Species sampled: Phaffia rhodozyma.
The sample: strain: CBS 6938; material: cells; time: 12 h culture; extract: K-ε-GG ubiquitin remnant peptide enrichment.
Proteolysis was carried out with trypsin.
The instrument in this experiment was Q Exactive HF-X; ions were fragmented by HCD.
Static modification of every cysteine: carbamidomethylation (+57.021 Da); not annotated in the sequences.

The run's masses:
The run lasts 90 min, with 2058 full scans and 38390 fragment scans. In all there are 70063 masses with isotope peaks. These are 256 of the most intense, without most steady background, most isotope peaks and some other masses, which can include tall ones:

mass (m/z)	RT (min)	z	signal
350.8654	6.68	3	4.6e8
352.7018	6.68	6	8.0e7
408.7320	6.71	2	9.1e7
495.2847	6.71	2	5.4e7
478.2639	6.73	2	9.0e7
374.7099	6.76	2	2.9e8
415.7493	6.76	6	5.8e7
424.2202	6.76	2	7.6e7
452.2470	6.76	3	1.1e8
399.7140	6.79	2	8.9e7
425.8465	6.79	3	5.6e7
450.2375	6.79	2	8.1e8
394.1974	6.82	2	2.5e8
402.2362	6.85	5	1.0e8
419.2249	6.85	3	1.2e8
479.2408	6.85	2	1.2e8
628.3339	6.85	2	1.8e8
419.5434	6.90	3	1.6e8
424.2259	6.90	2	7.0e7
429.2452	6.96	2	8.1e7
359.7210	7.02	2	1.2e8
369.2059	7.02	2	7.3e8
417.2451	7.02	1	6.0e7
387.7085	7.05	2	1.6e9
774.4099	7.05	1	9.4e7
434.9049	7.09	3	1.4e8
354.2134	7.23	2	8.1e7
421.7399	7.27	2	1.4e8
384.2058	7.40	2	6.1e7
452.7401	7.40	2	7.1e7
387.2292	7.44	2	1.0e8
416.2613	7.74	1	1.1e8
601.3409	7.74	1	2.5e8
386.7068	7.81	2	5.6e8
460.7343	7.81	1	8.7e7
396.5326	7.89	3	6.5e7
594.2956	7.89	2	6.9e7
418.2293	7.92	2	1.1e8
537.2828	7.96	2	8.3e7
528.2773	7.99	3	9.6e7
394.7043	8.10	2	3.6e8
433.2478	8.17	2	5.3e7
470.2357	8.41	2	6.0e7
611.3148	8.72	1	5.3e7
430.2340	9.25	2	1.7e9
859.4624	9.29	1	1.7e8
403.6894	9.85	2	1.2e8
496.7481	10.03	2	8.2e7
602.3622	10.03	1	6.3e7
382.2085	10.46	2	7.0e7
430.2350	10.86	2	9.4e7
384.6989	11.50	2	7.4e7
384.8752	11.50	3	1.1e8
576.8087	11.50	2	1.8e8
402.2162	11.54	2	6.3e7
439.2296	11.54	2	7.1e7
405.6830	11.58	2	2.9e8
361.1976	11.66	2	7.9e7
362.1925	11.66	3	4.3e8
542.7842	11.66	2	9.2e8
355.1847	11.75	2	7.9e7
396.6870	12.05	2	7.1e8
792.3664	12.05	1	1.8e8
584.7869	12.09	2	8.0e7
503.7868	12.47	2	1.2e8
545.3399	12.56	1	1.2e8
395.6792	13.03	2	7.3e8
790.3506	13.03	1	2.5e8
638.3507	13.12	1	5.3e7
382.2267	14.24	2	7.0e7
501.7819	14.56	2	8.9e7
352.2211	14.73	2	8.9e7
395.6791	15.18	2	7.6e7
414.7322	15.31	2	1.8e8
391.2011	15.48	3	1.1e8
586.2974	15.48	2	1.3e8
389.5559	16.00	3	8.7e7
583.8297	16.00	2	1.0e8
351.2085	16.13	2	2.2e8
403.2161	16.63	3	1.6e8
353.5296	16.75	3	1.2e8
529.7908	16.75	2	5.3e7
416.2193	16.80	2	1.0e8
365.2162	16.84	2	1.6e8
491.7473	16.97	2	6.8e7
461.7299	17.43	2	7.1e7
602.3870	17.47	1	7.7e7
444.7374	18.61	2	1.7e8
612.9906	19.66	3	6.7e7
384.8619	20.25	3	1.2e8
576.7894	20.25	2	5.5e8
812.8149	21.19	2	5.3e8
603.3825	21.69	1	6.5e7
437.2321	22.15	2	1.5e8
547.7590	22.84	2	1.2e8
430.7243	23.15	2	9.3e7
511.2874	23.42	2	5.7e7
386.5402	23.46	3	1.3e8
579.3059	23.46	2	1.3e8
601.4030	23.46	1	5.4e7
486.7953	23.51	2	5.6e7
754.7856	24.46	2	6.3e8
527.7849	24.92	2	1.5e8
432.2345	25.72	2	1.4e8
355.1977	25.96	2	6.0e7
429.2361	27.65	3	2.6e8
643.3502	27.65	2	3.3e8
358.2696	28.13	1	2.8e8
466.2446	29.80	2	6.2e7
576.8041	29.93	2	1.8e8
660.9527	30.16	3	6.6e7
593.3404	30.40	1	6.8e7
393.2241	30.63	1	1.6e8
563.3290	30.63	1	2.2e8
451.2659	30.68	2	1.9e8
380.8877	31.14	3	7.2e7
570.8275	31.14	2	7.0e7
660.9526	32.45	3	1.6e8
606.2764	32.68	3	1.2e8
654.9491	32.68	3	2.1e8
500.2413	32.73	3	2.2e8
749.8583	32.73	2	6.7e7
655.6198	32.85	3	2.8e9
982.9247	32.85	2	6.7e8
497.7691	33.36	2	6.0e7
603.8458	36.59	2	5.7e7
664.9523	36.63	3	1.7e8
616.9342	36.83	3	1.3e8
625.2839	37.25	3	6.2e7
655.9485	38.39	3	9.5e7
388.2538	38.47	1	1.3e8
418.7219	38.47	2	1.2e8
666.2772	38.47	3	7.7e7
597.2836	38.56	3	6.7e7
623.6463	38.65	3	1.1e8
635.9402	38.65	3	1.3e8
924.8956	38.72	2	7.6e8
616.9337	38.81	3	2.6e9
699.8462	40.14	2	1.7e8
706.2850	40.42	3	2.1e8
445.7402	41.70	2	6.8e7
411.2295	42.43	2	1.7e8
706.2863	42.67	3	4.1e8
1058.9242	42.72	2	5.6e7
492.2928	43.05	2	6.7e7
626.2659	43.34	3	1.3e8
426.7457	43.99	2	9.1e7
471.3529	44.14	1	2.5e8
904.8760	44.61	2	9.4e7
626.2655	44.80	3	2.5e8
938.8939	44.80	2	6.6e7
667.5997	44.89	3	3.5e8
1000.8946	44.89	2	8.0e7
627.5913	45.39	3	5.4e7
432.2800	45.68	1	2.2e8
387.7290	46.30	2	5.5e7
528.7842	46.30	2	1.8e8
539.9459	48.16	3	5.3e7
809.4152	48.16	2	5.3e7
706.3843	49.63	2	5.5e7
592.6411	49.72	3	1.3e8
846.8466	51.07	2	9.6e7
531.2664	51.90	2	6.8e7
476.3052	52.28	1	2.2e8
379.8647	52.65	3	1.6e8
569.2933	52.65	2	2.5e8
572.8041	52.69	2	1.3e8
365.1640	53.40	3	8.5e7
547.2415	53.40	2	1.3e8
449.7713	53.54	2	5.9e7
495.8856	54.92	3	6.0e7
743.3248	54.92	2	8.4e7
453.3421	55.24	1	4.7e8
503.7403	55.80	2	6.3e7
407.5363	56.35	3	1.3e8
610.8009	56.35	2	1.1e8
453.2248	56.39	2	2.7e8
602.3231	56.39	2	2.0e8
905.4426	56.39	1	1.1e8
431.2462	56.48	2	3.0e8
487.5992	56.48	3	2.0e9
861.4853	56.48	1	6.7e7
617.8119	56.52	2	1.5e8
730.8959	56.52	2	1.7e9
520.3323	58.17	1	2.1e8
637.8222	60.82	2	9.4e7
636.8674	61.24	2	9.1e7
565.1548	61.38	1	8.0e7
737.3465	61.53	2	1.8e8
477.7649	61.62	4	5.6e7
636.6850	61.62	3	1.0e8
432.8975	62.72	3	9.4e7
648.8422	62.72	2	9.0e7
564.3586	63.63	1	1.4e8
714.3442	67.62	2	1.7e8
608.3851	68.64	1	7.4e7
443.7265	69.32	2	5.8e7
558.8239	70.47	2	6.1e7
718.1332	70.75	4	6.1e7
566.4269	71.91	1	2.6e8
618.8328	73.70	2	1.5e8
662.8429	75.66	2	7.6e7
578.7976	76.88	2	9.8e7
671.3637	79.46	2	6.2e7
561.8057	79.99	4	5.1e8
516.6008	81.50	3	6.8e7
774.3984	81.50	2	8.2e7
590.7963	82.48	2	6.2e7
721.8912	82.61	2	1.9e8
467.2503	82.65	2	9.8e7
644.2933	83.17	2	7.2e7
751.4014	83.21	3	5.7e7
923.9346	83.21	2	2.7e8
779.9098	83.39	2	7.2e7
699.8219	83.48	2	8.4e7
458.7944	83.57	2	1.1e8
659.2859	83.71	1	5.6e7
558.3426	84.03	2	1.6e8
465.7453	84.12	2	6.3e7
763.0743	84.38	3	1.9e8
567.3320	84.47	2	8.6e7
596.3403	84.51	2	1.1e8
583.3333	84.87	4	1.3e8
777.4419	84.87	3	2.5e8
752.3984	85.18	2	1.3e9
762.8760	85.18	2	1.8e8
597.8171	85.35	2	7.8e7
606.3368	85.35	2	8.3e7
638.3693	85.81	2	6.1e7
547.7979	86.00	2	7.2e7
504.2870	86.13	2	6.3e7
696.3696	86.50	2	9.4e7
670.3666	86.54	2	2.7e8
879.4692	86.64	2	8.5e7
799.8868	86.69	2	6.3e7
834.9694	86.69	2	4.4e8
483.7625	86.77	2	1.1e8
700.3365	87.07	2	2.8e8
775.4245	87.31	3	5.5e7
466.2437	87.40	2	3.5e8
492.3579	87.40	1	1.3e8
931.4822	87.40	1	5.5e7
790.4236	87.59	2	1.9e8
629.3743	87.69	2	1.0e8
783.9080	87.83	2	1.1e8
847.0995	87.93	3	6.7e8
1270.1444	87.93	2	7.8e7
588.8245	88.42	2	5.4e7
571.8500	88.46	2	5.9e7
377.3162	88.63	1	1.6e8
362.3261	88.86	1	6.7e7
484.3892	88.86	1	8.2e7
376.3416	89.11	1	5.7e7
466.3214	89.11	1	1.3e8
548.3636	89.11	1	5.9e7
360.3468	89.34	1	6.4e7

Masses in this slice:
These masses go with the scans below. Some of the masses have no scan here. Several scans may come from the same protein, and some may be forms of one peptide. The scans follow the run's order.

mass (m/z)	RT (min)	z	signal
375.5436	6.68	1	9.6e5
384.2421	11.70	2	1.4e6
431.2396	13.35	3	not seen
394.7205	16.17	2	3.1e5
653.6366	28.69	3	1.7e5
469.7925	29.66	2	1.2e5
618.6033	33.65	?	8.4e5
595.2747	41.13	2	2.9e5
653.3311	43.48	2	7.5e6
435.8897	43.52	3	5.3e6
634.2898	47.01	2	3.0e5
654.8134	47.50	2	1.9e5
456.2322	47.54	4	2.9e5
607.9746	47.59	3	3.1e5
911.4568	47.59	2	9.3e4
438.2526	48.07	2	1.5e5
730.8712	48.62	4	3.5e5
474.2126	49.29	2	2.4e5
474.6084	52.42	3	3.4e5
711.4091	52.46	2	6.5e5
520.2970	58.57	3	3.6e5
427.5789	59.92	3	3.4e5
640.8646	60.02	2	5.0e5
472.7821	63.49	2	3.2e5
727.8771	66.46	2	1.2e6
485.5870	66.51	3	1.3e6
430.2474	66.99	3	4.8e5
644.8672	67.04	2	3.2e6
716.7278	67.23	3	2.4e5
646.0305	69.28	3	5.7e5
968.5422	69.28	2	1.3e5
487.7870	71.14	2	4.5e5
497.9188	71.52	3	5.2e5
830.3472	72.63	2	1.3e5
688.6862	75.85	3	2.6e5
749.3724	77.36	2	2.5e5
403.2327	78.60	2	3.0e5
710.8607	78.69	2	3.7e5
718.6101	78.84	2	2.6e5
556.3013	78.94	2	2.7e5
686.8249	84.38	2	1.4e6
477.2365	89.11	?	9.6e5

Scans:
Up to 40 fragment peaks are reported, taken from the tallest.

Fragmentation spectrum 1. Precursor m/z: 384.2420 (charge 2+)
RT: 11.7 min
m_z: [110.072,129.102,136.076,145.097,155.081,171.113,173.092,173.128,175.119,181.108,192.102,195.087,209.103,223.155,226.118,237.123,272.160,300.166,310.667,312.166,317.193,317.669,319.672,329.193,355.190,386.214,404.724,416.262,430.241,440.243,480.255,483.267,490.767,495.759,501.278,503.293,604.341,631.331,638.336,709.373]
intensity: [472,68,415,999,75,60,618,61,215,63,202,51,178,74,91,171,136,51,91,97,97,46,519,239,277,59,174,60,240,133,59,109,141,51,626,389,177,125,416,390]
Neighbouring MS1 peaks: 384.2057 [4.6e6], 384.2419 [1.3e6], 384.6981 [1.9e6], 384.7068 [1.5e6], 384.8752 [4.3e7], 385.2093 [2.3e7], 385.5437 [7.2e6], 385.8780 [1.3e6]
Assigned peaks: [(129.102, "y1-H2O"), (223.155, "a2"), (110.072, "imm H")]
Call: HIIVGTK
P(correct): 0.60
Not ruled out: something unlisted (0.40)
Source protein: WD40-repeat-containing subunit of the 18S rRNA processing complex (A0A0F7SQI5, Phaffia rhodozyma), if the peptide is right
Looks chimeric with: TATAVAHATPGR [z=3] - b2 173.092, y1 175.119, y3 329.193, y4 430.241, y5 501.278, y6 638.336, y7 709.373

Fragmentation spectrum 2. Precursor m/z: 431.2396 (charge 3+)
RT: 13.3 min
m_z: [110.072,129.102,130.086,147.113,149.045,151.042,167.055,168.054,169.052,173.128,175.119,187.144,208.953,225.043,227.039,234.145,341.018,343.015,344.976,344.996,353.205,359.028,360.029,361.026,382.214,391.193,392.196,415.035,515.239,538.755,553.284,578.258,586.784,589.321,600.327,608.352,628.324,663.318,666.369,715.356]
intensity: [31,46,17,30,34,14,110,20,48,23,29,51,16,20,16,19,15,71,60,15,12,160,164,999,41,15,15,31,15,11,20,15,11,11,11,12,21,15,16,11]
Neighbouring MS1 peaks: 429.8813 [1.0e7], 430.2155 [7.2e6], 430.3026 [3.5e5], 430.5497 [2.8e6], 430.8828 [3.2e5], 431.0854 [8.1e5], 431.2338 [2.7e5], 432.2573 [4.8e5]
Assigned peaks: none made
Call: unknown

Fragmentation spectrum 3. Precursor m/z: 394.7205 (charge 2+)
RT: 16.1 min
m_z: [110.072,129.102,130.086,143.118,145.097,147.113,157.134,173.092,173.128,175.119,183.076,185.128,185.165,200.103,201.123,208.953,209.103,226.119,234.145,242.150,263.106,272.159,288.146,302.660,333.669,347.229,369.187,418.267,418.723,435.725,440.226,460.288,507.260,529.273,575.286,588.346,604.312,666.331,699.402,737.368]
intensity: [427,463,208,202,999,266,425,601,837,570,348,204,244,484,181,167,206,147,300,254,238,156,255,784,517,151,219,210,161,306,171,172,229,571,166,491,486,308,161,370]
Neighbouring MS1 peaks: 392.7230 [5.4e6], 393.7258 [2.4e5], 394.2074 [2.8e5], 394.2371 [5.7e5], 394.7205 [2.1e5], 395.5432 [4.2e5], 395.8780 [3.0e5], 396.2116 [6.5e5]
Assigned peaks: [(147.113, "y1 +K"), (507.260, "y4 +MQT"), (604.312, "y5 +P"), (302.660, "y5++"), (185.128, "b2 +LA"), (129.102, "y1-H2O"), (130.086, "y1-NH3"), (157.134, "a2")]
Call: LAPMQTK
P(correct): 0.85
Not ruled out: something unlisted (0.15)
Source protein: Thiamine thiazole synthase (A0A0F7SY35, Phaffia rhodozyma)

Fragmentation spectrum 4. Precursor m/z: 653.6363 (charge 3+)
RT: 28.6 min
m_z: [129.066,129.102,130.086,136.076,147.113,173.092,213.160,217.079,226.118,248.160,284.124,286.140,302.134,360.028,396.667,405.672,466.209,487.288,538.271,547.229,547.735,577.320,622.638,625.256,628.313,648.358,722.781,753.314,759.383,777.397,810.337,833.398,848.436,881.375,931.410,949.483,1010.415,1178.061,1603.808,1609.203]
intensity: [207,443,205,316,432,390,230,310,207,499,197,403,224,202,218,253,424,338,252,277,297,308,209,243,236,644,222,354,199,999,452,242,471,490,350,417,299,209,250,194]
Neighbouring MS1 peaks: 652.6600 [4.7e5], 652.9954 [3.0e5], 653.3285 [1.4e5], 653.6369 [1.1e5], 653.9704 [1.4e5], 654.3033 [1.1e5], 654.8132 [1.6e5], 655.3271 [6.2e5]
Assigned peaks: [(147.113, "y1 +K"), (248.160, "y2 +T"), (577.320, "y5 +TEV"), (648.358, "y6 +A"), (777.397, "y7 +E"), (848.436, "y8 +A"), (949.483, "y9 +T"), (173.092, "b2 +TA"), (625.256, "b6"), (753.314, "b7 +Q"), (810.337, "b8 +G"), (405.672, "b8++"), (881.375, "b9 +A"), (1010.415, "b10 +E"), (129.102, "y1-H2O"), (130.086, "y1-NH3"), (759.383, "y7-H2O"), (396.667, "b8-H2O++"), (547.229, "b11-H2O++"), (129.066, "int. GA"), (284.124, "int. AET-H2O"), (302.134, "int. AET"), (547.735, "b11-H2O++ M+1")]
Call: TADHEAQGAETAEATEVTK
P(correct): 0.99
Source protein: WD40-repeat-containing subunit of the 18S rRNA processing complex (A0A0F7SQI5, Phaffia rhodozyma)

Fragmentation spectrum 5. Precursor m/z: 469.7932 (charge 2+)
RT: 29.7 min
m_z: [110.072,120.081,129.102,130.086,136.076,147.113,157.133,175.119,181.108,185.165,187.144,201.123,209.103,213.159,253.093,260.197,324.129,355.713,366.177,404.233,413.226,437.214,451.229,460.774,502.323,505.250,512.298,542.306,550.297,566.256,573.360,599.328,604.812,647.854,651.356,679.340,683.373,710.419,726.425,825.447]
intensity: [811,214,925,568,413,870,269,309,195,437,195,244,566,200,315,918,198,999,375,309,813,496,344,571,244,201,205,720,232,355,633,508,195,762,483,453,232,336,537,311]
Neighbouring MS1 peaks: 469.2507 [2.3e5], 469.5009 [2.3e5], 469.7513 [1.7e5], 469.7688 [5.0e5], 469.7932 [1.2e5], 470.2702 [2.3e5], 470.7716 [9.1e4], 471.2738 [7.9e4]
Assigned peaks: [(175.119, "y1 +R"), (413.226, "y3 +HT"), (512.298, "y4 +V"), (726.425, "y6 +TI"), (213.159, "b2 +VL"), (185.165, "a2"), (110.072, "imm H")]
Call: VLTIVHTR
P(correct): 0.98
Source protein: WD40-repeat-containing subunit of the 18S rRNA processing complex (A0A0F7SQI5, Phaffia rhodozyma)
Looks chimeric with: IDHAIELK [z=2] - y1 147.113, y2 260.197, b3 366.177, b4 437.214, y4 502.323, b5 550.297, y5 573.360, b6 679.340, y6 710.419, y7 825.447

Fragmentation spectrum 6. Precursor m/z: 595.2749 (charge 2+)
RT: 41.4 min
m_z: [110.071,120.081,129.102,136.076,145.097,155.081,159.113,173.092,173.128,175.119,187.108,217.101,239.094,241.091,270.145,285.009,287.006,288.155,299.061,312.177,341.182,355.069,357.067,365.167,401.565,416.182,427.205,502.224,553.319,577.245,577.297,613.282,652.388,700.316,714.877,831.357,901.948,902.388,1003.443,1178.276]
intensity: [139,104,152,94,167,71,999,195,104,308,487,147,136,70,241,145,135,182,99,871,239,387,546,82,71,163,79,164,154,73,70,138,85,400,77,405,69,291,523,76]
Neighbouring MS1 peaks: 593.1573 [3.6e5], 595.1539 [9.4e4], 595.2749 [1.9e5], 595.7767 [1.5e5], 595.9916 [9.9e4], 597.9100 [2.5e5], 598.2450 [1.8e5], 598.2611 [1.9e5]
Assigned peaks: [(175.119, "y1 +R"), (312.177, "y2 +H"), (427.205, "y3 +D"), (613.282, "y4 +W"), (700.316, "y5 +S"), (831.357, "y6 +M"), (416.182, "y6++"), (902.388, "y7 +A"), (1003.443, "y8 +T"), (502.224, "y8++"), (187.108, "b2 +SV"), (288.155, "b3 +T"), (270.145, "b3-H2O"), (341.182, "b4-H2O"), (159.113, "a2"), (145.097, "int. TA-CO"), (155.081, "int. TA-H2O"), (173.092, "int. TA"), (110.071, "imm H")]
Call: SVTAMSWDHR
P(correct): 0.99
Source protein: WD40-repeat-containing subunit of the 18S rRNA processing complex (A0A0F7SQI5, Phaffia rhodozyma)

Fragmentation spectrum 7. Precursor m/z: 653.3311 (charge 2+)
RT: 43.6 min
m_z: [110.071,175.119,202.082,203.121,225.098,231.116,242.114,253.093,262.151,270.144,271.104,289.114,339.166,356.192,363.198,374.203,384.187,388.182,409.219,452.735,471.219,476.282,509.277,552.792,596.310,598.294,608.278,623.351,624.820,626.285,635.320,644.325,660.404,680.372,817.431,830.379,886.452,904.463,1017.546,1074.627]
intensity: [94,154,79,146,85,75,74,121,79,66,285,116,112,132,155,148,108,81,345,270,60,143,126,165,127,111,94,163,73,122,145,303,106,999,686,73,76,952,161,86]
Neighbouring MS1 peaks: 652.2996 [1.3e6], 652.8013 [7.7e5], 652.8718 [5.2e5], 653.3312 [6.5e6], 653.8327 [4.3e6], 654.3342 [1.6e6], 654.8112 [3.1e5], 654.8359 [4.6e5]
Assigned peaks: [(175.119, "y1 +R"), (262.151, "y2 +S"), (363.198, "y3 +T"), (476.282, "y4 +L"), (623.351, "y5 +F"), (680.372, "y6 +G"), (817.431, "y7 +H"), (409.219, "y7++"), (904.463, "y8 +S"), (452.735, "y8++"), (1017.546, "y9 +L"), (509.277, "y9++"), (552.792, "y10++ +S"), (596.310, "y11++ +S"), (624.820, "y12++ +G"), (202.082, "b3 +GGS"), (289.114, "b4 +S"), (626.285, "b7 +LSH"), (830.379, "b9 +GF"), (886.452, "y8-H2O"), (271.104, "b4-H2O"), (384.187, "b5-H2O"), (471.219, "b6-H2O"), (608.278, "b7-H2O"), (598.294, "a7"), (644.325, "precursor-H2O++"), (225.098, "int. SH"), (110.071, "imm H")]
Call: GGSSLSHGFLTSR
P(correct): 0.99
Source protein: Mitochondrial inner membrane protein (A0A0F7SFI1, Phaffia rhodozyma)

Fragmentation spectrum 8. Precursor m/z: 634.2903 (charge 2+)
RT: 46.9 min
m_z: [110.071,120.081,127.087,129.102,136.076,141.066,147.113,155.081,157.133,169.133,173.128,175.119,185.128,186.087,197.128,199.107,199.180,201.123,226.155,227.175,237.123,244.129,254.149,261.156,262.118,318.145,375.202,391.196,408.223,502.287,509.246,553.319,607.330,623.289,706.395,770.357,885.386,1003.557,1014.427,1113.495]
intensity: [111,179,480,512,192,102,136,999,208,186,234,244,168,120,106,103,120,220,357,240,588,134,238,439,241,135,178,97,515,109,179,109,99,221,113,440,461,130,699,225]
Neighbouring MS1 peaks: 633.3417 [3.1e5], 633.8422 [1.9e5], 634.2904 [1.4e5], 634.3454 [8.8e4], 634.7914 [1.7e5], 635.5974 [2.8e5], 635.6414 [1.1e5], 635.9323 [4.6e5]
Assigned peaks: [(175.119, "y1 +R"), (509.246, "y4 +GNY"), (623.289, "y5 +N"), (770.357, "y6 +F"), (885.386, "y7 +D"), (1014.427, "y8 +E"), (1113.495, "y9 +V"), (155.081, "b2 +GP"), (254.149, "b3 +V"), (127.087, "a2"), (226.155, "a3"), (169.133, "int. PV-CO"), (197.128, "int. PV"), (262.118, "int. FN"), (120.081, "imm F"), (136.076, "imm Y")]
Call: GPVEDFNGNYR
P(correct): 0.99
Source protein: Thiamine thiazole synthase (A0A0F7SY35, Phaffia rhodozyma)

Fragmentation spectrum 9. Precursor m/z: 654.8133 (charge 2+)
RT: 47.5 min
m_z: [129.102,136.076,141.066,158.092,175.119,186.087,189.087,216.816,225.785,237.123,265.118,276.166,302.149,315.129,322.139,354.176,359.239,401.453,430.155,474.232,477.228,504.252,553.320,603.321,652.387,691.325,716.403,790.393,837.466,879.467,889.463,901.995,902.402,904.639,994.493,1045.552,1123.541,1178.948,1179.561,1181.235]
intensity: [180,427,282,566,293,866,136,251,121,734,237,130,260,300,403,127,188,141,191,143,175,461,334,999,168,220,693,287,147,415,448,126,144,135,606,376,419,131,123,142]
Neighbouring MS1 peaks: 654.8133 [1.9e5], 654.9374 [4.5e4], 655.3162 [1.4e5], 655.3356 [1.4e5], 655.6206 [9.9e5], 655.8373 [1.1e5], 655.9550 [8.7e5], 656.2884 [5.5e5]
Assigned peaks: [(175.119, "y1 +R"), (276.166, "y2 +T"), (504.252, "y4 +NN"), (603.321, "y5 +V"), (716.403, "y6 +I"), (879.467, "y7 +Y"), (994.493, "y8 +D"), (1123.541, "y9 +E"), (186.087, "b2 +NA"), (315.129, "b3 +E"), (430.155, "b4 +D"), (158.092, "a2"), (136.076, "imm Y")]
Call: NAEDYIVNNTR
P(correct): 0.99
Source protein: Thiamine thiazole synthase (A0A0F7SY35, Phaffia rhodozyma)
Looks chimeric with: TYGVVVVDGSGEK [z=2] - b2 265.118, b3 322.139, y5 477.228, y7 691.325, y8 790.393, y9 889.463, y11 1045.552

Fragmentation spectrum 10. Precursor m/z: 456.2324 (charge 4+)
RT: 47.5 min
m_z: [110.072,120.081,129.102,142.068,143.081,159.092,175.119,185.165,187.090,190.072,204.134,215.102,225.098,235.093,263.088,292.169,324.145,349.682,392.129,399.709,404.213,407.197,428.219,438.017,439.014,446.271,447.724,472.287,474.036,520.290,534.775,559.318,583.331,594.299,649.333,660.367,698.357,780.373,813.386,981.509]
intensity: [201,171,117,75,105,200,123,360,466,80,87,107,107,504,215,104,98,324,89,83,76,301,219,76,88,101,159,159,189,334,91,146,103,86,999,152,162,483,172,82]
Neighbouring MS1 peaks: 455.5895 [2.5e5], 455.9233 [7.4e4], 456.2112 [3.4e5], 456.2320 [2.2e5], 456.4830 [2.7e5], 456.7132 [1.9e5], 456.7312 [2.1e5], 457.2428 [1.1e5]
Assigned peaks: [(175.119, "y1 +R"), (472.287, "y4 +PVT"), (559.318, "y5 +S"), (660.367, "y6 +T"), (981.509, "y9 +PSH"), (534.775, "y10++ +S"), (594.299, "y11-H2O++"), (185.165, "a2"), (110.072, "imm H"), (159.092, "imm W")]
Call: LVSMWHSPSHTSPVTR
P(correct): 0.90
Source protein: WD40-repeat-containing subunit of the 18S rRNA processing complex (A0A0F7SQI5, Phaffia rhodozyma)
Looks chimeric with: MMEIMTR [z=2] - b2 263.088, b3 392.129, y4 520.290, y5 649.333, y6 780.373

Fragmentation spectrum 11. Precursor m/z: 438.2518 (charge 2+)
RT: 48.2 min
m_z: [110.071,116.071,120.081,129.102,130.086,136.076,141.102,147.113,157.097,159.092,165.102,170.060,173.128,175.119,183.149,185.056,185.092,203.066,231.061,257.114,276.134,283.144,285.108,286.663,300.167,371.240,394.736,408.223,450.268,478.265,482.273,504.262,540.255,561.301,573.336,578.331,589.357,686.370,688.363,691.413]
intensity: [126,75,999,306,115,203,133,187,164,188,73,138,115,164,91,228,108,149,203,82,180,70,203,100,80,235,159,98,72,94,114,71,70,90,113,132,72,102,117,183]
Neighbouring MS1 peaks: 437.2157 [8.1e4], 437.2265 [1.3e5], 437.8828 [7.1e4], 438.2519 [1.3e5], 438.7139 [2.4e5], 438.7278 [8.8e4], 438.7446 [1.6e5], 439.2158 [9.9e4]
Assigned peaks: [(147.113, "y1 +K"), (450.268, "y4 +GFV"), (578.331, "y5 +Q"), (691.413, "y6 +I"), (394.736, "y7++ +P"), (185.092, "b2 +SP"), (129.102, "y1-H2O"), (130.086, "y1-NH3"), (561.301, "y5-NH3"), (408.223, "b4-H2O"), (157.097, "a2"), (120.081, "imm F")]
Call: SPIQGFVK
P(correct): 0.90
Source protein: Predicted glutamine synthetase (A0A0F7SJA3, Phaffia rhodozyma)

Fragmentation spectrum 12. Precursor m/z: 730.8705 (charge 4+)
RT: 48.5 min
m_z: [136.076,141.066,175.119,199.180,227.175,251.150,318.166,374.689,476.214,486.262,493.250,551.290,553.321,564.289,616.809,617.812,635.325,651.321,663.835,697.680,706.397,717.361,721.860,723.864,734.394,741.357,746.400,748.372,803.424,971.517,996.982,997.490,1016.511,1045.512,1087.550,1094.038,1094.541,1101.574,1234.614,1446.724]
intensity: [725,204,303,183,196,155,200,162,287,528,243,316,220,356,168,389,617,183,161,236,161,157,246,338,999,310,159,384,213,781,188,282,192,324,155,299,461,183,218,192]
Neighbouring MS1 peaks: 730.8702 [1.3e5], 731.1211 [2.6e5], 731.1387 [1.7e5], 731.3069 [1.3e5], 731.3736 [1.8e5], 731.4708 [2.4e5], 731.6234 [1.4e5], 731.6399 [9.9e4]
Assigned peaks: [(175.119, "y1 +R"), (746.400, "y6"), (803.424, "y7 +G"), (971.517, "y9 +PA"), (486.262, "y9++"), (1446.724, "y13"), (723.864, "y13++"), (996.982, "y18++"), (1045.512, "y19++ +P"), (1094.038, "y20++ +P"), (251.150, "b2 +LH"), (564.289, "b5 +AQN"), (635.325, "b6 +A"), (318.166, "b6++"), (734.394, "b7 +V"), (717.361, "b7-NH3"), (706.397, "a7"), (476.214, "int. YQPS"), (136.076, "imm Y"), (997.490, "y18++ M+1"), (1094.541, "y20++ M+1")]
Call: LHAQNAVPPPSAYQPSYQPAGPSHHLR
P(correct): 0.90
Source protein: Surf4-domain-containing protein (A0A0F7SYE4, Phaffia rhodozyma)

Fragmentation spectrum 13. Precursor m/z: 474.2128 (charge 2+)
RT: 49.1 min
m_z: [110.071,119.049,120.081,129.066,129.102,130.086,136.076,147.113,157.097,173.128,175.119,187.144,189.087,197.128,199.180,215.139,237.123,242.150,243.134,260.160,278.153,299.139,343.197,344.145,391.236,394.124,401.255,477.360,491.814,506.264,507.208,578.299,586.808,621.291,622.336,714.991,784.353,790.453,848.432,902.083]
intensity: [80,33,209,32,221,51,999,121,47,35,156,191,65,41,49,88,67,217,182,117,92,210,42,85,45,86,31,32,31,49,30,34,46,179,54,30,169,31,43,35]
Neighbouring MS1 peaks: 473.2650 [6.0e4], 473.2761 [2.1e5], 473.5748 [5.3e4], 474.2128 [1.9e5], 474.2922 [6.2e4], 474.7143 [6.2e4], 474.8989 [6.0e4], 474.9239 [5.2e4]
Assigned peaks: [(147.113, "y1 +K"), (278.153, "y2 +M"), (391.236, "y3 +L"), (506.264, "y4 +D"), (621.291, "y5 +D"), (784.353, "y6 +Y"), (129.102, "y1-H2O"), (130.086, "y1-NH3"), (299.139, "a2"), (344.145, "int. DDL"), (394.124, "int. YDD"), (507.208, "int. YDDL"), (136.076, "imm Y")]
Call: YYDDLMK
P(correct): 0.99
Source protein: Thiamine thiazole synthase (A0A0F7SY35, Phaffia rhodozyma)

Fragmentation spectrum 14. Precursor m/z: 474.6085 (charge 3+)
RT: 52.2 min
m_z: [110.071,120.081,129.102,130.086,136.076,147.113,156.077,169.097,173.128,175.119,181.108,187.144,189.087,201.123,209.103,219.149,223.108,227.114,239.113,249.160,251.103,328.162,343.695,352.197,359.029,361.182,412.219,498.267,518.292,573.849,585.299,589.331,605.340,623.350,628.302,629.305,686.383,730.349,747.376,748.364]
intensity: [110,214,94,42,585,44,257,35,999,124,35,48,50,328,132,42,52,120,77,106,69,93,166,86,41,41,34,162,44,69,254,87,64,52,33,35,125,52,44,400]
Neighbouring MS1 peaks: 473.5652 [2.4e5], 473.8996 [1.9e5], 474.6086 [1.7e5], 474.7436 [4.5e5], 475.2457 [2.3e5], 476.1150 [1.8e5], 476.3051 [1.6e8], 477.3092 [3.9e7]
Assigned peaks: [(147.113, "y1 +K"), (518.292, "y5"), (589.331, "y6 +A"), (686.383, "y7 +P"), (343.695, "y7++"), (239.113, "b2 +TH"), (352.197, "b3 +L"), (623.350, "b6 +LAS"), (129.102, "y1-H2O"), (130.086, "y1-NH3"), (605.340, "b6-H2O"), (110.071, "imm H")]
Call: THLLASLPAAQATK
P(correct): 0.99
Source protein: Predicted glutamine synthetase (A0A0F7SJA3, Phaffia rhodozyma)

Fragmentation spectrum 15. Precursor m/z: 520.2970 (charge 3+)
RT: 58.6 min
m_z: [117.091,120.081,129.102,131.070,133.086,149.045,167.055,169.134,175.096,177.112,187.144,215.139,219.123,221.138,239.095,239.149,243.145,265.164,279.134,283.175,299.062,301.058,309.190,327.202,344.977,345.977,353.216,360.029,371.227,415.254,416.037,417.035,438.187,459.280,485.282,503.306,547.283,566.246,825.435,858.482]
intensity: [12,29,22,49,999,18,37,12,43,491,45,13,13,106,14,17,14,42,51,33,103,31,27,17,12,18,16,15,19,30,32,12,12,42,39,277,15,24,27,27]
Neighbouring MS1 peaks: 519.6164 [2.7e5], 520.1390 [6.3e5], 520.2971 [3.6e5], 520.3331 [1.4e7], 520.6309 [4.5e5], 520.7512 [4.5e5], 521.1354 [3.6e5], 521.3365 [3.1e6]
Assigned peaks: [(485.282, "y5"), (243.145, "y5++"), (858.482, "y8 +PYL"), (120.081, "imm F")]
Call: FTQPVKPYLPAAAR
P(correct): 0.60
Not ruled out: something unlisted (0.40)
Source protein: Surf4-domain-containing protein (A0A0F7SYE4, Phaffia rhodozyma), if the peptide is right

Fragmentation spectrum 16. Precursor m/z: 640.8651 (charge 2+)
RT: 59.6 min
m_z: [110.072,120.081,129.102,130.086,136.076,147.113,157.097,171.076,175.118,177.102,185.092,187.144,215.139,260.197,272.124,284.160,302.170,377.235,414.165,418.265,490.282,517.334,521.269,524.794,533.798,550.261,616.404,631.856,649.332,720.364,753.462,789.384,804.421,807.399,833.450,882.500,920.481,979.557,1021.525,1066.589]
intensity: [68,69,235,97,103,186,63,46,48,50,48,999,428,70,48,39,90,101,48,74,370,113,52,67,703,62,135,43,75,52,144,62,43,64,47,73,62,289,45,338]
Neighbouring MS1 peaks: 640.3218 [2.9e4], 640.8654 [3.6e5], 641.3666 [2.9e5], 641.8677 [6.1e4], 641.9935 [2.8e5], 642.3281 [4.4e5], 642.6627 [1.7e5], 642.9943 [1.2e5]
Assigned peaks: [(147.113, "y1 +K"), (260.197, "y2 +L"), (418.265, "y4 +SA"), (517.334, "y5 +V"), (616.404, "y6 +V"), (753.462, "y7 +H"), (377.235, "y7++"), (882.500, "y8 +E"), (979.557, "y9 +P"), (490.282, "y9++"), (1066.589, "y10 +S"), (533.798, "y10++"), (215.139, "b2 +TI"), (302.170, "b3 +S"), (1021.525, "b10"), (129.102, "y1-H2O"), (130.086, "y1-NH3"), (524.794, "y10-H2O++"), (284.160, "b3-H2O"), (187.144, "a2"), (631.856, "precursor-H2O++"), (157.097, "int. SP-CO"), (185.092, "int. SP"), (649.332, "int. PEHVVS"), (110.072, "imm H")]
Call: TISPEHVVSALK
P(correct): 0.99
Source protein: Histone-fold-containing protein (A0A0F7SE69, Phaffia rhodozyma)

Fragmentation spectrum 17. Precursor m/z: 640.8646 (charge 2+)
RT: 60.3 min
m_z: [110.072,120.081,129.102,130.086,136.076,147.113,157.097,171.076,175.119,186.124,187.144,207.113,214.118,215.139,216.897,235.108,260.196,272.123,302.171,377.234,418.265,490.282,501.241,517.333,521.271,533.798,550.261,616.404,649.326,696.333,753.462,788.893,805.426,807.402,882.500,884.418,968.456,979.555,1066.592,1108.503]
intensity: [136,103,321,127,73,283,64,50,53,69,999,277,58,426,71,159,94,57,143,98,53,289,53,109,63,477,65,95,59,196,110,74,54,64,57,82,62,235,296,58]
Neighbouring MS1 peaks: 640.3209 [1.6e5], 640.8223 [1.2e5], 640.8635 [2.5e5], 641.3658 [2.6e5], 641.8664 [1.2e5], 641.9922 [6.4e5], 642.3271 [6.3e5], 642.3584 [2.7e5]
Same precursor as scan 16. The peaks in common include that scan's y6, y7, y7++, y8, y9, y9++, y10 and y10++.
Assigned peaks: [(147.113, "y1 +K"), (260.196, "y2 +L"), (418.265, "y4 +SA"), (517.333, "y5 +V"), (616.404, "y6 +V"), (753.462, "y7 +H"), (377.234, "y7++"), (882.500, "y8 +E"), (979.555, "y9 +P"), (490.282, "y9++"), (1066.592, "y10 +S"), (533.798, "y10++"), (215.139, "b2 +TI"), (302.171, "b3 +S"), (129.102, "y1-H2O"), (130.086, "y1-NH3"), (187.144, "a2"), (649.326, "int. PEHVVS"), (110.072, "imm H")]
Call: TISPEHVVSALK
P(correct): 0.99
Source protein: Histone-fold-containing protein (A0A0F7SE69, Phaffia rhodozyma)

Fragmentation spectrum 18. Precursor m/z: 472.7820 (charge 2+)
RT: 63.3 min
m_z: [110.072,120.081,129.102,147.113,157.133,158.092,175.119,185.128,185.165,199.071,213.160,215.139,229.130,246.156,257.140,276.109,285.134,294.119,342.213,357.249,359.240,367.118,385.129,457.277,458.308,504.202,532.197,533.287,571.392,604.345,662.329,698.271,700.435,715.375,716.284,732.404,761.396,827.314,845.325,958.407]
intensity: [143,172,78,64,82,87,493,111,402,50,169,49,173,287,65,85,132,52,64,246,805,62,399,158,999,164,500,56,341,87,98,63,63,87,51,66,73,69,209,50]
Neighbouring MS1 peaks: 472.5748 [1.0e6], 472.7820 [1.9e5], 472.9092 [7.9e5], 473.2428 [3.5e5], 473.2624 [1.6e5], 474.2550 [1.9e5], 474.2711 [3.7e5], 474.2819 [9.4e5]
Assigned peaks: [(147.113, "y1 +K"), (457.277, "y4 +PNV"), (604.345, "y5 +F"), (732.404, "y6 +Q"), (213.160, "b2 +VL"), (129.102, "y1-H2O"), (342.213, "y3-H2O"), (715.375, "y6-NH3"), (185.165, "a2"), (120.081, "imm F")]
Call: VLQFPNVK
P(correct): 0.98
Source protein: Thiamine thiazole synthase (A0A0F7SY35, Phaffia rhodozyma)
Looks chimeric with: SCHFPSEIVIAR [z=3] - y1 175.119, y2 246.156, y3 359.240, b3 385.129, y4 458.308, b4 532.197, y5 571.392, y6 700.435, b6 716.284, b7 845.325, b8 958.407

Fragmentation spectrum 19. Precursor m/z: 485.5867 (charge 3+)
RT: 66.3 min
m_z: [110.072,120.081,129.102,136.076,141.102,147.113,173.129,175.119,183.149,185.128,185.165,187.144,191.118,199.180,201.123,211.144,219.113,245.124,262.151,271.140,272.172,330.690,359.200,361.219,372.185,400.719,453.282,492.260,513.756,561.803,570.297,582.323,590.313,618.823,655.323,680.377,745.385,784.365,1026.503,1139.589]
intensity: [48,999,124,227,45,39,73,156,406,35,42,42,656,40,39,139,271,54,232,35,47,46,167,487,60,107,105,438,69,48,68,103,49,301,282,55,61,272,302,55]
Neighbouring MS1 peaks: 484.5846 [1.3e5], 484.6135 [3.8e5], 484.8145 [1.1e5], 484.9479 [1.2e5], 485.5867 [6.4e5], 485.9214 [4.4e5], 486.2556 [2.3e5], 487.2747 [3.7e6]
Assigned peaks: [(175.119, "y1 +R"), (262.151, "y2 +S"), (361.219, "y3 +V"), (492.260, "y4 +M"), (655.323, "y5 +Y"), (784.365, "y6 +E"), (1026.503, "y7 +K(gg)"), (513.756, "y7++"), (1139.589, "y8 +I"), (570.297, "y8++"), (618.823, "y9++ +P"), (219.113, "b2 +FA"), (400.719, "b6++"), (245.124, "y2-NH3"), (191.118, "a2"), (183.149, "int. PI-CO"), (211.144, "int. PI"), (372.185, "int. K(gg)E"), (453.282, "int. PIK(gg)"), (582.323, "int. PIK(gg)E"), (745.385, "int. PIK(gg)EY"), (120.081, "imm F"), (136.076, "imm Y")]
Call: FAPIK(gg)EYMVSR
P(correct): 0.99
Source protein: Thiamine thiazole synthase (A0A0F7SY35, Phaffia rhodozyma)

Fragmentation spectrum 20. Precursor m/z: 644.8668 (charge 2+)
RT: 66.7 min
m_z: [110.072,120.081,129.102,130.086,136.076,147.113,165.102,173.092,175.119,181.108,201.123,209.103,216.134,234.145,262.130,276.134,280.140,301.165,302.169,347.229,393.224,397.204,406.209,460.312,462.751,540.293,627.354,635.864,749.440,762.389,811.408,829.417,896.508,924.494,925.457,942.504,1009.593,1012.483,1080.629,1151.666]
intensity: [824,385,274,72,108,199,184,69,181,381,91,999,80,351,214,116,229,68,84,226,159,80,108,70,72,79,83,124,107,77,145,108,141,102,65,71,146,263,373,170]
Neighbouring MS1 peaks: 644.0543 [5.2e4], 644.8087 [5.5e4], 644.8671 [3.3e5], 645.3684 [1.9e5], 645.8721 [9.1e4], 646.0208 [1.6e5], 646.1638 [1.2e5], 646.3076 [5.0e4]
Assigned peaks: [(147.113, "y1 +K"), (234.145, "y2 +S"), (347.229, "y3 +L"), (460.312, "y4 +I"), (749.440, "y7 +TST"), (896.508, "y8 +F"), (1009.593, "y9 +L"), (1080.629, "y10 +A"), (1151.666, "y11 +A"), (209.103, "b2 +HA"), (280.140, "b3 +A"), (393.224, "b4 +L"), (540.293, "b5 +F"), (829.417, "b8 +TST"), (942.504, "b9 +I"), (129.102, "y1-H2O"), (130.086, "y1-NH3"), (216.134, "y2-H2O"), (262.130, "b3-H2O"), (811.408, "b8-H2O"), (406.209, "b8-H2O++"), (924.494, "b9-H2O"), (462.751, "b9-H2O++"), (181.108, "a2"), (635.864, "precursor-H2O++"), (201.123, "int. LS"), (302.169, "int. STI"), (110.072, "imm H"), (120.081, "imm F")]
Call: HAALFTSTILSK
P(correct): 0.99
Source protein: Thiamine thiazole synthase (A0A0F7SY35, Phaffia rhodozyma)

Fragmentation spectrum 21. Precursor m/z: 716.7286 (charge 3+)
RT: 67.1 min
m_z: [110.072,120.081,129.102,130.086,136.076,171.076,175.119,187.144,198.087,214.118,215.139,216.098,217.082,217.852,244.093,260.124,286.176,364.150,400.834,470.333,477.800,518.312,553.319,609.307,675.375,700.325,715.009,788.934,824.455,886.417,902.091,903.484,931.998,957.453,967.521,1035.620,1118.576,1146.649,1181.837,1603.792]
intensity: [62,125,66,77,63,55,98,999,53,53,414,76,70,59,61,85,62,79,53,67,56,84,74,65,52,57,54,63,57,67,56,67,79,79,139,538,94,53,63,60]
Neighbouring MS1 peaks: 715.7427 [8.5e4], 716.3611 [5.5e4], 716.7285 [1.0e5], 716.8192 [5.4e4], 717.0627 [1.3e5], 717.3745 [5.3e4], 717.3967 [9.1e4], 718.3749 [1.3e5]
Assigned peaks: [(187.144, "y3++ +LLK"), (470.333, "y4 +P"), (1035.620, "y9"), (518.312, "y9++"), (788.934, "y14++"), (824.455, "y15++ +A"), (903.484, "y17++ +SA"), (931.998, "y18++ +G"), (967.521, "y19++ +A"), (215.139, "b2 +TL"), (286.176, "b3 +A"), (129.102, "y1-H2O"), (130.086, "y1-NH3"), (1146.649, "y10-NH3"), (198.087, "int. AGS-H2O"), (216.098, "int. AGS"), (244.093, "int. DQ")]
Call: TLAGSAAGDQLQPPEKNPLLK
P(correct): 0.90
Source protein: WD40-repeat-containing subunit of the 18S rRNA processing complex (A0A0F7SQI5, Phaffia rhodozyma)

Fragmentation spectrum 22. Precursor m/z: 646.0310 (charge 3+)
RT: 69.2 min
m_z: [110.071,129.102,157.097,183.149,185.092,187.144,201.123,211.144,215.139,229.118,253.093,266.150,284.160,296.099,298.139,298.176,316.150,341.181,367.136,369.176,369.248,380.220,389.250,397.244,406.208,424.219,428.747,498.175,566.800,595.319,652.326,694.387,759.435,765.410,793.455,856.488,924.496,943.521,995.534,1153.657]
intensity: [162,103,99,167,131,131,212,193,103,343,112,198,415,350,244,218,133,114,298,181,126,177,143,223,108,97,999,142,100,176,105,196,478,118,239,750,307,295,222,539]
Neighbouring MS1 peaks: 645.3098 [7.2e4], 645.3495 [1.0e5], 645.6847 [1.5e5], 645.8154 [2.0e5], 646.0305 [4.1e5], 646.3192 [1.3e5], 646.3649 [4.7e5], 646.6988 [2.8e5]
Assigned peaks: [(389.250, "y2 +K(gg)K"), (759.435, "y6"), (380.220, "y6++"), (856.488, "y7 +P"), (428.747, "y7++"), (943.521, "y8 +S"), (1153.657, "y10 +PL"), (229.118, "b2 +LD"), (316.150, "b3 +S"), (129.102, "y1-H2O"), (298.139, "b3-H2O"), (369.176, "b4-H2O"), (652.326, "b7-H2O"), (765.410, "b8-H2O"), (201.123, "a2"), (157.097, "int. PS-CO"), (183.149, "int. LP-CO"), (185.092, "int. PS"), (211.144, "int. LP"), (266.150, "int. PSV-H2O"), (284.160, "int. PSV"), (298.176, "int. PLS"), (397.244, "int. PSVL")]
Call: LDSAPSVLPLSPPSSVK(gg)K
P(correct): 0.90
Source protein: Thiamine thiazole synthase (A0A0F7SY35, Phaffia rhodozyma)

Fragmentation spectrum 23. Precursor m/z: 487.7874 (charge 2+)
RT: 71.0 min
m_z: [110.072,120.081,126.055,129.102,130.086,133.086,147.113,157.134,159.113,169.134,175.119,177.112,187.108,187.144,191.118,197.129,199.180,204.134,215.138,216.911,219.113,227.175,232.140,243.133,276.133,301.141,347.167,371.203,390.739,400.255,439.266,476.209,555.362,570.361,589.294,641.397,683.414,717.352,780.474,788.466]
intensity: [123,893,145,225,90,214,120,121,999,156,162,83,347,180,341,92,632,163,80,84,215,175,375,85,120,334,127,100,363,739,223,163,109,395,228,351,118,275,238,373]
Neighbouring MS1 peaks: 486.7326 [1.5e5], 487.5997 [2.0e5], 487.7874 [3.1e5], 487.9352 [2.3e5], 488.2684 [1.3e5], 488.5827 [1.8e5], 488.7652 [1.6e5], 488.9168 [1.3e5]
Assigned peaks: [(147.113, "y1 +K"), (204.134, "y2 +G"), (400.255, "y4 +PV"), (570.361, "y6 +GL"), (641.397, "y7 +A"), (788.466, "y8 +F"), (187.108, "b2 +SV"), (129.102, "y1-H2O"), (130.086, "y1-NH3"), (159.113, "a2"), (169.134, "int. PV-CO"), (191.118, "int. FA-CO"), (197.129, "int. PV"), (219.113, "int. FA"), (276.133, "int. FAG"), (120.081, "imm F")]
Call: SVFAGLPVGK
P(correct): 0.99
Source protein: Mitochondrial inner membrane protein (A0A0F7SFI1, Phaffia rhodozyma)

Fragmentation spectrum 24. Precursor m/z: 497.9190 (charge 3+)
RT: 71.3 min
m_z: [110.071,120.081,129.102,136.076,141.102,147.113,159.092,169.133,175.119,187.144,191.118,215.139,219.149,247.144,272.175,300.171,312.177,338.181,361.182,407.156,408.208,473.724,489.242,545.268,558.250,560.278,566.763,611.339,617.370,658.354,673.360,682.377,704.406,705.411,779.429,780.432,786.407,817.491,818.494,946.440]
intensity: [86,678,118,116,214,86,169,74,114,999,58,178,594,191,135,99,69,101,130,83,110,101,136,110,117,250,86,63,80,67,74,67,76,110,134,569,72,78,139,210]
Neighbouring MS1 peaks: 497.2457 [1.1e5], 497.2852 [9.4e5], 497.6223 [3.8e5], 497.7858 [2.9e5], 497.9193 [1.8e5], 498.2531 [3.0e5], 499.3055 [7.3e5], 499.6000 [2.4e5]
Assigned peaks: [(147.113, "y1 +K"), (408.208, "y4 +SSS"), (545.268, "y5 +H"), (658.354, "y6 +I"), (786.407, "y7 +Q"), (946.440, "y8 +C"), (473.724, "y8++"), (566.763, "y9++ +W"), (247.144, "b2 +FV"), (129.102, "y1-H2O"), (558.250, "y9-NH3++"), (219.149, "a2"), (338.181, "int. IHS"), (110.071, "imm H"), (120.081, "imm F"), (159.092, "imm W")]
Call: FVLWCQIHSSSK
P(correct): 0.99
Source protein: WD40-repeat-containing subunit of the 18S rRNA processing complex (A0A0F7SQI5, Phaffia rhodozyma)

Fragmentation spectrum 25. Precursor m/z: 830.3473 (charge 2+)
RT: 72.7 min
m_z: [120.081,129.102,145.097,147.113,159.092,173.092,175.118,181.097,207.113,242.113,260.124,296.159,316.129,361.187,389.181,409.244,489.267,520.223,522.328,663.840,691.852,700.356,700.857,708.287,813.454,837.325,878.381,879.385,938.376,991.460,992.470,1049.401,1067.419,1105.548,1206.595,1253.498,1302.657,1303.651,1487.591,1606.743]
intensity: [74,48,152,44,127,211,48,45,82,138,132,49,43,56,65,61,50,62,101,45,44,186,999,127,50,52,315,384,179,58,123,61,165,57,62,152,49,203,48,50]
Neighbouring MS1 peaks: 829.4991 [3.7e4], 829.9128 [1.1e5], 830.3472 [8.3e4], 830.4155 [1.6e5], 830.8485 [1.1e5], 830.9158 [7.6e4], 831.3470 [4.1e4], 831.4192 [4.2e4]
Assigned peaks: [(147.113, "y1 +K"), (520.223, "y4 +DEE"), (708.287, "y6 +GM"), (837.325, "y7 +E"), (938.376, "y8 +T"), (1067.419, "y9 +E"), (1253.498, "y10 +W"), (1487.591, "y12 +SF"), (173.092, "b2 +TA"), (260.124, "b3 +S"), (129.102, "y1-H2O"), (1049.401, "y9-H2O"), (242.113, "b3-H2O"), (389.181, "b4-H2O"), (145.097, "a2"), (120.081, "imm F"), (159.092, "imm W")]
Call: TASFWETEGMDEEK
P(correct): 0.99
Source protein: WD40-repeat-containing subunit of the 18S rRNA processing complex (A0A0F7SQI5, Phaffia rhodozyma)

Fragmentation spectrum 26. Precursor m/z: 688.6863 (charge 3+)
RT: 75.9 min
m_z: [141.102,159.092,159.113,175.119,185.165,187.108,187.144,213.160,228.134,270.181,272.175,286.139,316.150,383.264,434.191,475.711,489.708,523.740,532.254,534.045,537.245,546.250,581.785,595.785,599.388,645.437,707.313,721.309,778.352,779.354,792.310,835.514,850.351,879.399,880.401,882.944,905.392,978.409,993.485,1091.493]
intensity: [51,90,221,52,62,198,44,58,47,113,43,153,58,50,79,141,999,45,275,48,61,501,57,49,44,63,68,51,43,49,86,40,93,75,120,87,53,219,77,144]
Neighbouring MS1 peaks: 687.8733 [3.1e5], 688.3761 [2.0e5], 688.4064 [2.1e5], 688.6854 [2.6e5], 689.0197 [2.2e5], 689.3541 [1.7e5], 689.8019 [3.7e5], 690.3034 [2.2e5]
Assigned peaks: [(175.119, "y1 +R"), (882.944, "y15++"), (272.175, "a2"), (159.092, "imm W")]
Call: LWDLQTSHCIQTVVAHR
P(correct): 0.60
Not ruled out: something unlisted (0.40)
Source protein: WD40-repeat-containing subunit of the 18S rRNA processing complex (A0A0F7SQI5, Phaffia rhodozyma), if the peptide is right
Looks chimeric with: GVLLLTAGTDCVR [z=2] - b3 270.181, b4 383.264, y6 707.313, y7 778.352, y8 879.399

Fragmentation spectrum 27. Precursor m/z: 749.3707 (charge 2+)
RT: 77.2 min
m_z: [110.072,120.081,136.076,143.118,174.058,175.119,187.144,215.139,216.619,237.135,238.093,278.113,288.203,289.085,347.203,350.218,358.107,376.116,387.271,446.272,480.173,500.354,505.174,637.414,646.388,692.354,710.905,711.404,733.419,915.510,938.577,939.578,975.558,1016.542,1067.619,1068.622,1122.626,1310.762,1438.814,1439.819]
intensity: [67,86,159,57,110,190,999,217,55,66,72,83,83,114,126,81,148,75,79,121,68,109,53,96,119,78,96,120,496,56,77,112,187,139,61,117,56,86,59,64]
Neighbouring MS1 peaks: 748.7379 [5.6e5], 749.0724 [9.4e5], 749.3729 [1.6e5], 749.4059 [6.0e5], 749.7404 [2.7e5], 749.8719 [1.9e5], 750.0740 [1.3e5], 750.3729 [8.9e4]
Assigned peaks: [(175.119, "y1 +R"), (347.203, "y3 +AT"), (446.272, "y4 +V"), (646.388, "y6 +SI"), (733.419, "y7 +S"), (975.558, "y8 +K(gg)"), (1122.626, "y9 +F"), (174.058, "b1 +(ac)-M"), (289.085, "b2 +D"), (376.116, "b3 +S"), (358.107, "b3-H2O"), (505.174, "b4-H2O"), (120.081, "imm F")]
Call: (ac)-MDSFK(gg)SSIVATR
P(correct): 0.99
Source protein: Thiamine thiazole synthase (A0A0F7SY35, Phaffia rhodozyma)

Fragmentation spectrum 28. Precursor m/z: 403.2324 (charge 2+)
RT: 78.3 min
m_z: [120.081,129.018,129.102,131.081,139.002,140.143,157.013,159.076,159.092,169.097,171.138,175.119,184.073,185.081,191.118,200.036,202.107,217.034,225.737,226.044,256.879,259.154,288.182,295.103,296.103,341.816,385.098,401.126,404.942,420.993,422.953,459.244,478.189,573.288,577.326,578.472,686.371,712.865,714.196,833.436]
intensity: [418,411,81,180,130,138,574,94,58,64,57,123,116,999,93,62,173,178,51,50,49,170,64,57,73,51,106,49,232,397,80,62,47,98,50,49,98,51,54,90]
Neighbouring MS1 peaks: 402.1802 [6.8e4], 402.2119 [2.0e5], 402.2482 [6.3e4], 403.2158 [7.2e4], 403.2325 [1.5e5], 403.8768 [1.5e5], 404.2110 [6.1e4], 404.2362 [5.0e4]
Assigned peaks: none made
Call: unassigned

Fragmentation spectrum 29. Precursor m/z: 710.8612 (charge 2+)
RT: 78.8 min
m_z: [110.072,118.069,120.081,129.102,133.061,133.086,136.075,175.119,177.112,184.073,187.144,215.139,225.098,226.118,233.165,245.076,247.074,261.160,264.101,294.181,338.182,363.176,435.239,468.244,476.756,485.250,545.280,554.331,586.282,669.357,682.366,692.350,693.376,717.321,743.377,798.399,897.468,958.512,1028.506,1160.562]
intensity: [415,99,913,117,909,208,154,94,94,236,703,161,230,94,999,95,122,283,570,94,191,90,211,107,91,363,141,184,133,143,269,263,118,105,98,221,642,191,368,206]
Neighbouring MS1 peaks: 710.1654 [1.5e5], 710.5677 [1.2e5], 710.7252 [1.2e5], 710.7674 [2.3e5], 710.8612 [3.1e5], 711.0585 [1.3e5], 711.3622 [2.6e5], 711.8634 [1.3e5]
Assigned peaks: none made
Call: none found

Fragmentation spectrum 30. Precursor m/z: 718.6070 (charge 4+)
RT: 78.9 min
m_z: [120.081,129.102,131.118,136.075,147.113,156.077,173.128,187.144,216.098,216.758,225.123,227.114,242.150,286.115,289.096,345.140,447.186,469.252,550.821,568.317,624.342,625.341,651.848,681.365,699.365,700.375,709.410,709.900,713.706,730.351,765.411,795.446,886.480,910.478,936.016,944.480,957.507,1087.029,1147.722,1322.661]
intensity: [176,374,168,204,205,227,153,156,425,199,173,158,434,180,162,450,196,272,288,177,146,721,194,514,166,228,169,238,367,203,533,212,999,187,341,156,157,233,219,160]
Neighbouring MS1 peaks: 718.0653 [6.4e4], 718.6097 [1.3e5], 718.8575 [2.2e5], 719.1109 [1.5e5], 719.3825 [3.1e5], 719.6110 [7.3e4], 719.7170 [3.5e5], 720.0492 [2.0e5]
Assigned peaks: none made
Call: no confident match

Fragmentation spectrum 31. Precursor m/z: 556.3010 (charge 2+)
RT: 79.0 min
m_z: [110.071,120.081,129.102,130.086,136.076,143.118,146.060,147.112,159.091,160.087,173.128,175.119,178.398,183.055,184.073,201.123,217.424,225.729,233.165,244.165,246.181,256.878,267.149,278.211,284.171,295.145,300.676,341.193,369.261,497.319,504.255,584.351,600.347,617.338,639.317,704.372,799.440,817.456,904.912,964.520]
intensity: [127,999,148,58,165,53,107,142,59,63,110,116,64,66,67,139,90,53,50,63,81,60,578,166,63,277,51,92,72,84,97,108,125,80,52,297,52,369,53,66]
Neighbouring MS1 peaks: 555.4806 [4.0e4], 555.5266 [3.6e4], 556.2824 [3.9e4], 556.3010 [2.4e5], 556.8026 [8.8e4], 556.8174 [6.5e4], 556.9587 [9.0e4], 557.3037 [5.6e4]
Assigned peaks: [(147.112, "y1 +K"), (284.171, "y2 +H"), (341.193, "y3 +G"), (504.255, "y4 +Y"), (617.338, "y5 +L"), (704.372, "y6 +S"), (817.456, "y7 +L"), (964.520, "y8 +F"), (295.145, "b2 +FF"), (129.102, "y1-H2O"), (130.086, "y1-NH3"), (799.440, "y7-H2O"), (267.149, "a2"), (173.128, "int. LS-CO"), (201.123, "int. LS"), (110.071, "imm H"), (120.081, "imm F"), (136.076, "imm Y")]
Call: FFLSLYGHK
P(correct): 0.99
Source protein: WD40-repeat-containing subunit of the 18S rRNA processing complex (A0A0F7SQI5, Phaffia rhodozyma)

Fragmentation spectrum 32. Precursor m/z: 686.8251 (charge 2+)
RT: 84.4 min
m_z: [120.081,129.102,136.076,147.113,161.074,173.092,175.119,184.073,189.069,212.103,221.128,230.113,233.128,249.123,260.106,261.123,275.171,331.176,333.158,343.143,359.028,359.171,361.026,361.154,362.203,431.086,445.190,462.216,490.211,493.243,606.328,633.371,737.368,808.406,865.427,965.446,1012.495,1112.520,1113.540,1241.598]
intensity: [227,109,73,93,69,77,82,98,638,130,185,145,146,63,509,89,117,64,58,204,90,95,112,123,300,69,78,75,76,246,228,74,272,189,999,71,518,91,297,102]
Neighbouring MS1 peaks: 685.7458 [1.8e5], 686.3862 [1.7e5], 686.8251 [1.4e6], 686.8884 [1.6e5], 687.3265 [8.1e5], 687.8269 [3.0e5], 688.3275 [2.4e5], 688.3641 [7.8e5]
Assigned peaks: [(147.113, "y1 +K"), (275.171, "y3 +GA"), (362.203, "y4 +S"), (493.243, "y5 +M"), (606.328, "y6 +L"), (737.368, "y7 +M"), (808.406, "y8 +A"), (865.427, "y9 +G"), (1012.495, "y10 +F"), (1113.540, "y11 +T"), (1241.598, "y13 +GA"), (189.069, "b2 +MG"), (260.106, "b3 +A"), (361.154, "b4 +T"), (129.102, "y1-H2O"), (343.143, "b4-H2O"), (490.211, "b5-H2O"), (161.074, "a2"), (333.158, "a4"), (173.092, "int. AT"), (212.103, "int. GAT-H2O"), (221.128, "int. TF-CO"), (230.113, "int. GAT"), (249.123, "int. TF"), (120.081, "imm F")]
Call: MGATFGAMLMSGAK
P(correct): 0.99
Source protein: Thiamine thiazole synthase (A0A0F7SY35, Phaffia rhodozyma)

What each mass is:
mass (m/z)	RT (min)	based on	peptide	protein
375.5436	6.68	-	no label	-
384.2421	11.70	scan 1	HIIVGTK (uncertain)	WD40-repeat-containing subunit of the 18S rRNA processing complex (A0A0F7SQI5), if the peptide is right
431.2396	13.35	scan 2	no label	-
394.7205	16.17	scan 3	LAPMQTK	Thiamine thiazole synthase (A0A0F7SY35)
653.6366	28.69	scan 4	TADHEAQGAETAEATEVTK	WD40-repeat-containing subunit of the 18S rRNA processing complex (A0A0F7SQI5)
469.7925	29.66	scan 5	VLTIVHTR	WD40-repeat-containing subunit of the 18S rRNA processing complex (A0A0F7SQI5)
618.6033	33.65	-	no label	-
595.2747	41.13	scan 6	SVTAMSWDHR	WD40-repeat-containing subunit of the 18S rRNA processing complex (A0A0F7SQI5)
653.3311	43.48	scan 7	GGSSLSHGFLTSR	Mitochondrial inner membrane protein (A0A0F7SFI1)
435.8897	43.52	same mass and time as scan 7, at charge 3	GGSSLSHGFLTSR	Mitochondrial inner membrane protein (A0A0F7SFI1)
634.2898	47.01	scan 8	GPVEDFNGNYR	Thiamine thiazole synthase (A0A0F7SY35)
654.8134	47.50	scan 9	NAEDYIVNNTR	Thiamine thiazole synthase (A0A0F7SY35)
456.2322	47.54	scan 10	LVSMWHSPSHTSPVTR	WD40-repeat-containing subunit of the 18S rRNA processing complex (A0A0F7SQI5)
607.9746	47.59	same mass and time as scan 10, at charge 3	LVSMWHSPSHTSPVTR	WD40-repeat-containing subunit of the 18S rRNA processing complex (A0A0F7SQI5)
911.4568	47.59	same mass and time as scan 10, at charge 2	LVSMWHSPSHTSPVTR	WD40-repeat-containing subunit of the 18S rRNA processing complex (A0A0F7SQI5)
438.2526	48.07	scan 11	SPIQGFVK	Predicted glutamine synthetase (A0A0F7SJA3)
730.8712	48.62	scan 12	LHAQNAVPPPSAYQPSYQPAGPSHHLR	Surf4-domain-containing protein (A0A0F7SYE4)
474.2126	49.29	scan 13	YYDDLMK	Thiamine thiazole synthase (A0A0F7SY35)
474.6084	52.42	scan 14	THLLASLPAAQATK	Predicted glutamine synthetase (A0A0F7SJA3)
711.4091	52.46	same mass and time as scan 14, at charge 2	THLLASLPAAQATK	Predicted glutamine synthetase (A0A0F7SJA3)
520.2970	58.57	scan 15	FTQPVKPYLPAAAR (uncertain)	Surf4-domain-containing protein (A0A0F7SYE4), if the peptide is right
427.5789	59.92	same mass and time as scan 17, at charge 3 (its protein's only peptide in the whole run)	TISPEHVVSALK	Histone-fold-containing protein (A0A0F7SE69) (rests on one peptide)
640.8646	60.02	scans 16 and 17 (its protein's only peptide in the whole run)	TISPEHVVSALK	Histone-fold-containing protein (A0A0F7SE69) (rests on one peptide)
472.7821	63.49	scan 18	VLQFPNVK	Thiamine thiazole synthase (A0A0F7SY35)
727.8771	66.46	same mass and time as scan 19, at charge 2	FAPIK(gg)EYMVSR	Thiamine thiazole synthase (A0A0F7SY35)
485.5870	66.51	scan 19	FAPIK(gg)EYMVSR	Thiamine thiazole synthase (A0A0F7SY35)
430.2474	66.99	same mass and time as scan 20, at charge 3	HAALFTSTILSK	Thiamine thiazole synthase (A0A0F7SY35)
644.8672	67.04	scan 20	HAALFTSTILSK	Thiamine thiazole synthase (A0A0F7SY35)
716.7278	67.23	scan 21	TLAGSAAGDQLQPPEKNPLLK	WD40-repeat-containing subunit of the 18S rRNA processing complex (A0A0F7SQI5)
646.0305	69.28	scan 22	LDSAPSVLPLSPPSSVK(gg)K	Thiamine thiazole synthase (A0A0F7SY35)
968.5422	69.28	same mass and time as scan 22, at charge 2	LDSAPSVLPLSPPSSVK(gg)K	Thiamine thiazole synthase (A0A0F7SY35)
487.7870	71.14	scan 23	SVFAGLPVGK	Mitochondrial inner membrane protein (A0A0F7SFI1)
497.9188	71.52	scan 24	FVLWCQIHSSSK	WD40-repeat-containing subunit of the 18S rRNA processing complex (A0A0F7SQI5)
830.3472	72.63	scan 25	TASFWETEGMDEEK	WD40-repeat-containing subunit of the 18S rRNA processing complex (A0A0F7SQI5)
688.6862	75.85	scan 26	LWDLQTSHCIQTVVAHR (uncertain)	WD40-repeat-containing subunit of the 18S rRNA processing complex (A0A0F7SQI5), if the peptide is right
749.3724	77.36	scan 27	(ac)-MDSFK(gg)SSIVATR	Thiamine thiazole synthase (A0A0F7SY35)
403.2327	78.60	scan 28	no label	-
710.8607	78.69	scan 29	no label	-
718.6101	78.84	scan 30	no label	-
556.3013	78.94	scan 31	FFLSLYGHK	WD40-repeat-containing subunit of the 18S rRNA processing complex (A0A0F7SQI5)
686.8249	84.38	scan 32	MGATFGAMLMSGAK	Thiamine thiazole synthase (A0A0F7SY35)
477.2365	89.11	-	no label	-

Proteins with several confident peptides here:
- Scans 3, 8, 9, 13, 18, 19, 20, 22, 27 and 32: 10 peptides of Thiamine thiazole synthase (A0A0F7SY35, Phaffia rhodozyma). These scans cover residues 1-37, 57-78, 84-90, 172-191, 282-292 and 314-327 of its 359 residues.
- Scans 4, 5, 6, 10, 21, 24, 25 and 31: 8 peptides of WD40-repeat-containing subunit of the 18S rRNA processing complex (A0A0F7SQI5, Phaffia rhodozyma). These scans cover residues 49-64, 120-129, 365-376, 582-589, 628-636, 779-797, 832-852 and 969-982 of its 999 residues. Scans 1 and 26 may belong here too.
- Scans 7 and 23: 2 peptides of Mitochondrial inner membrane protein (A0A0F7SFI1, Phaffia rhodozyma). These scans cover residues 681-693 and 728-737 of its 739 residues.
- Scans 11 and 14: 2 peptides of Predicted glutamine synthetase (A0A0F7SJA3, Phaffia rhodozyma). These scans cover residues 32-45 and 194-201 of its 281 residues.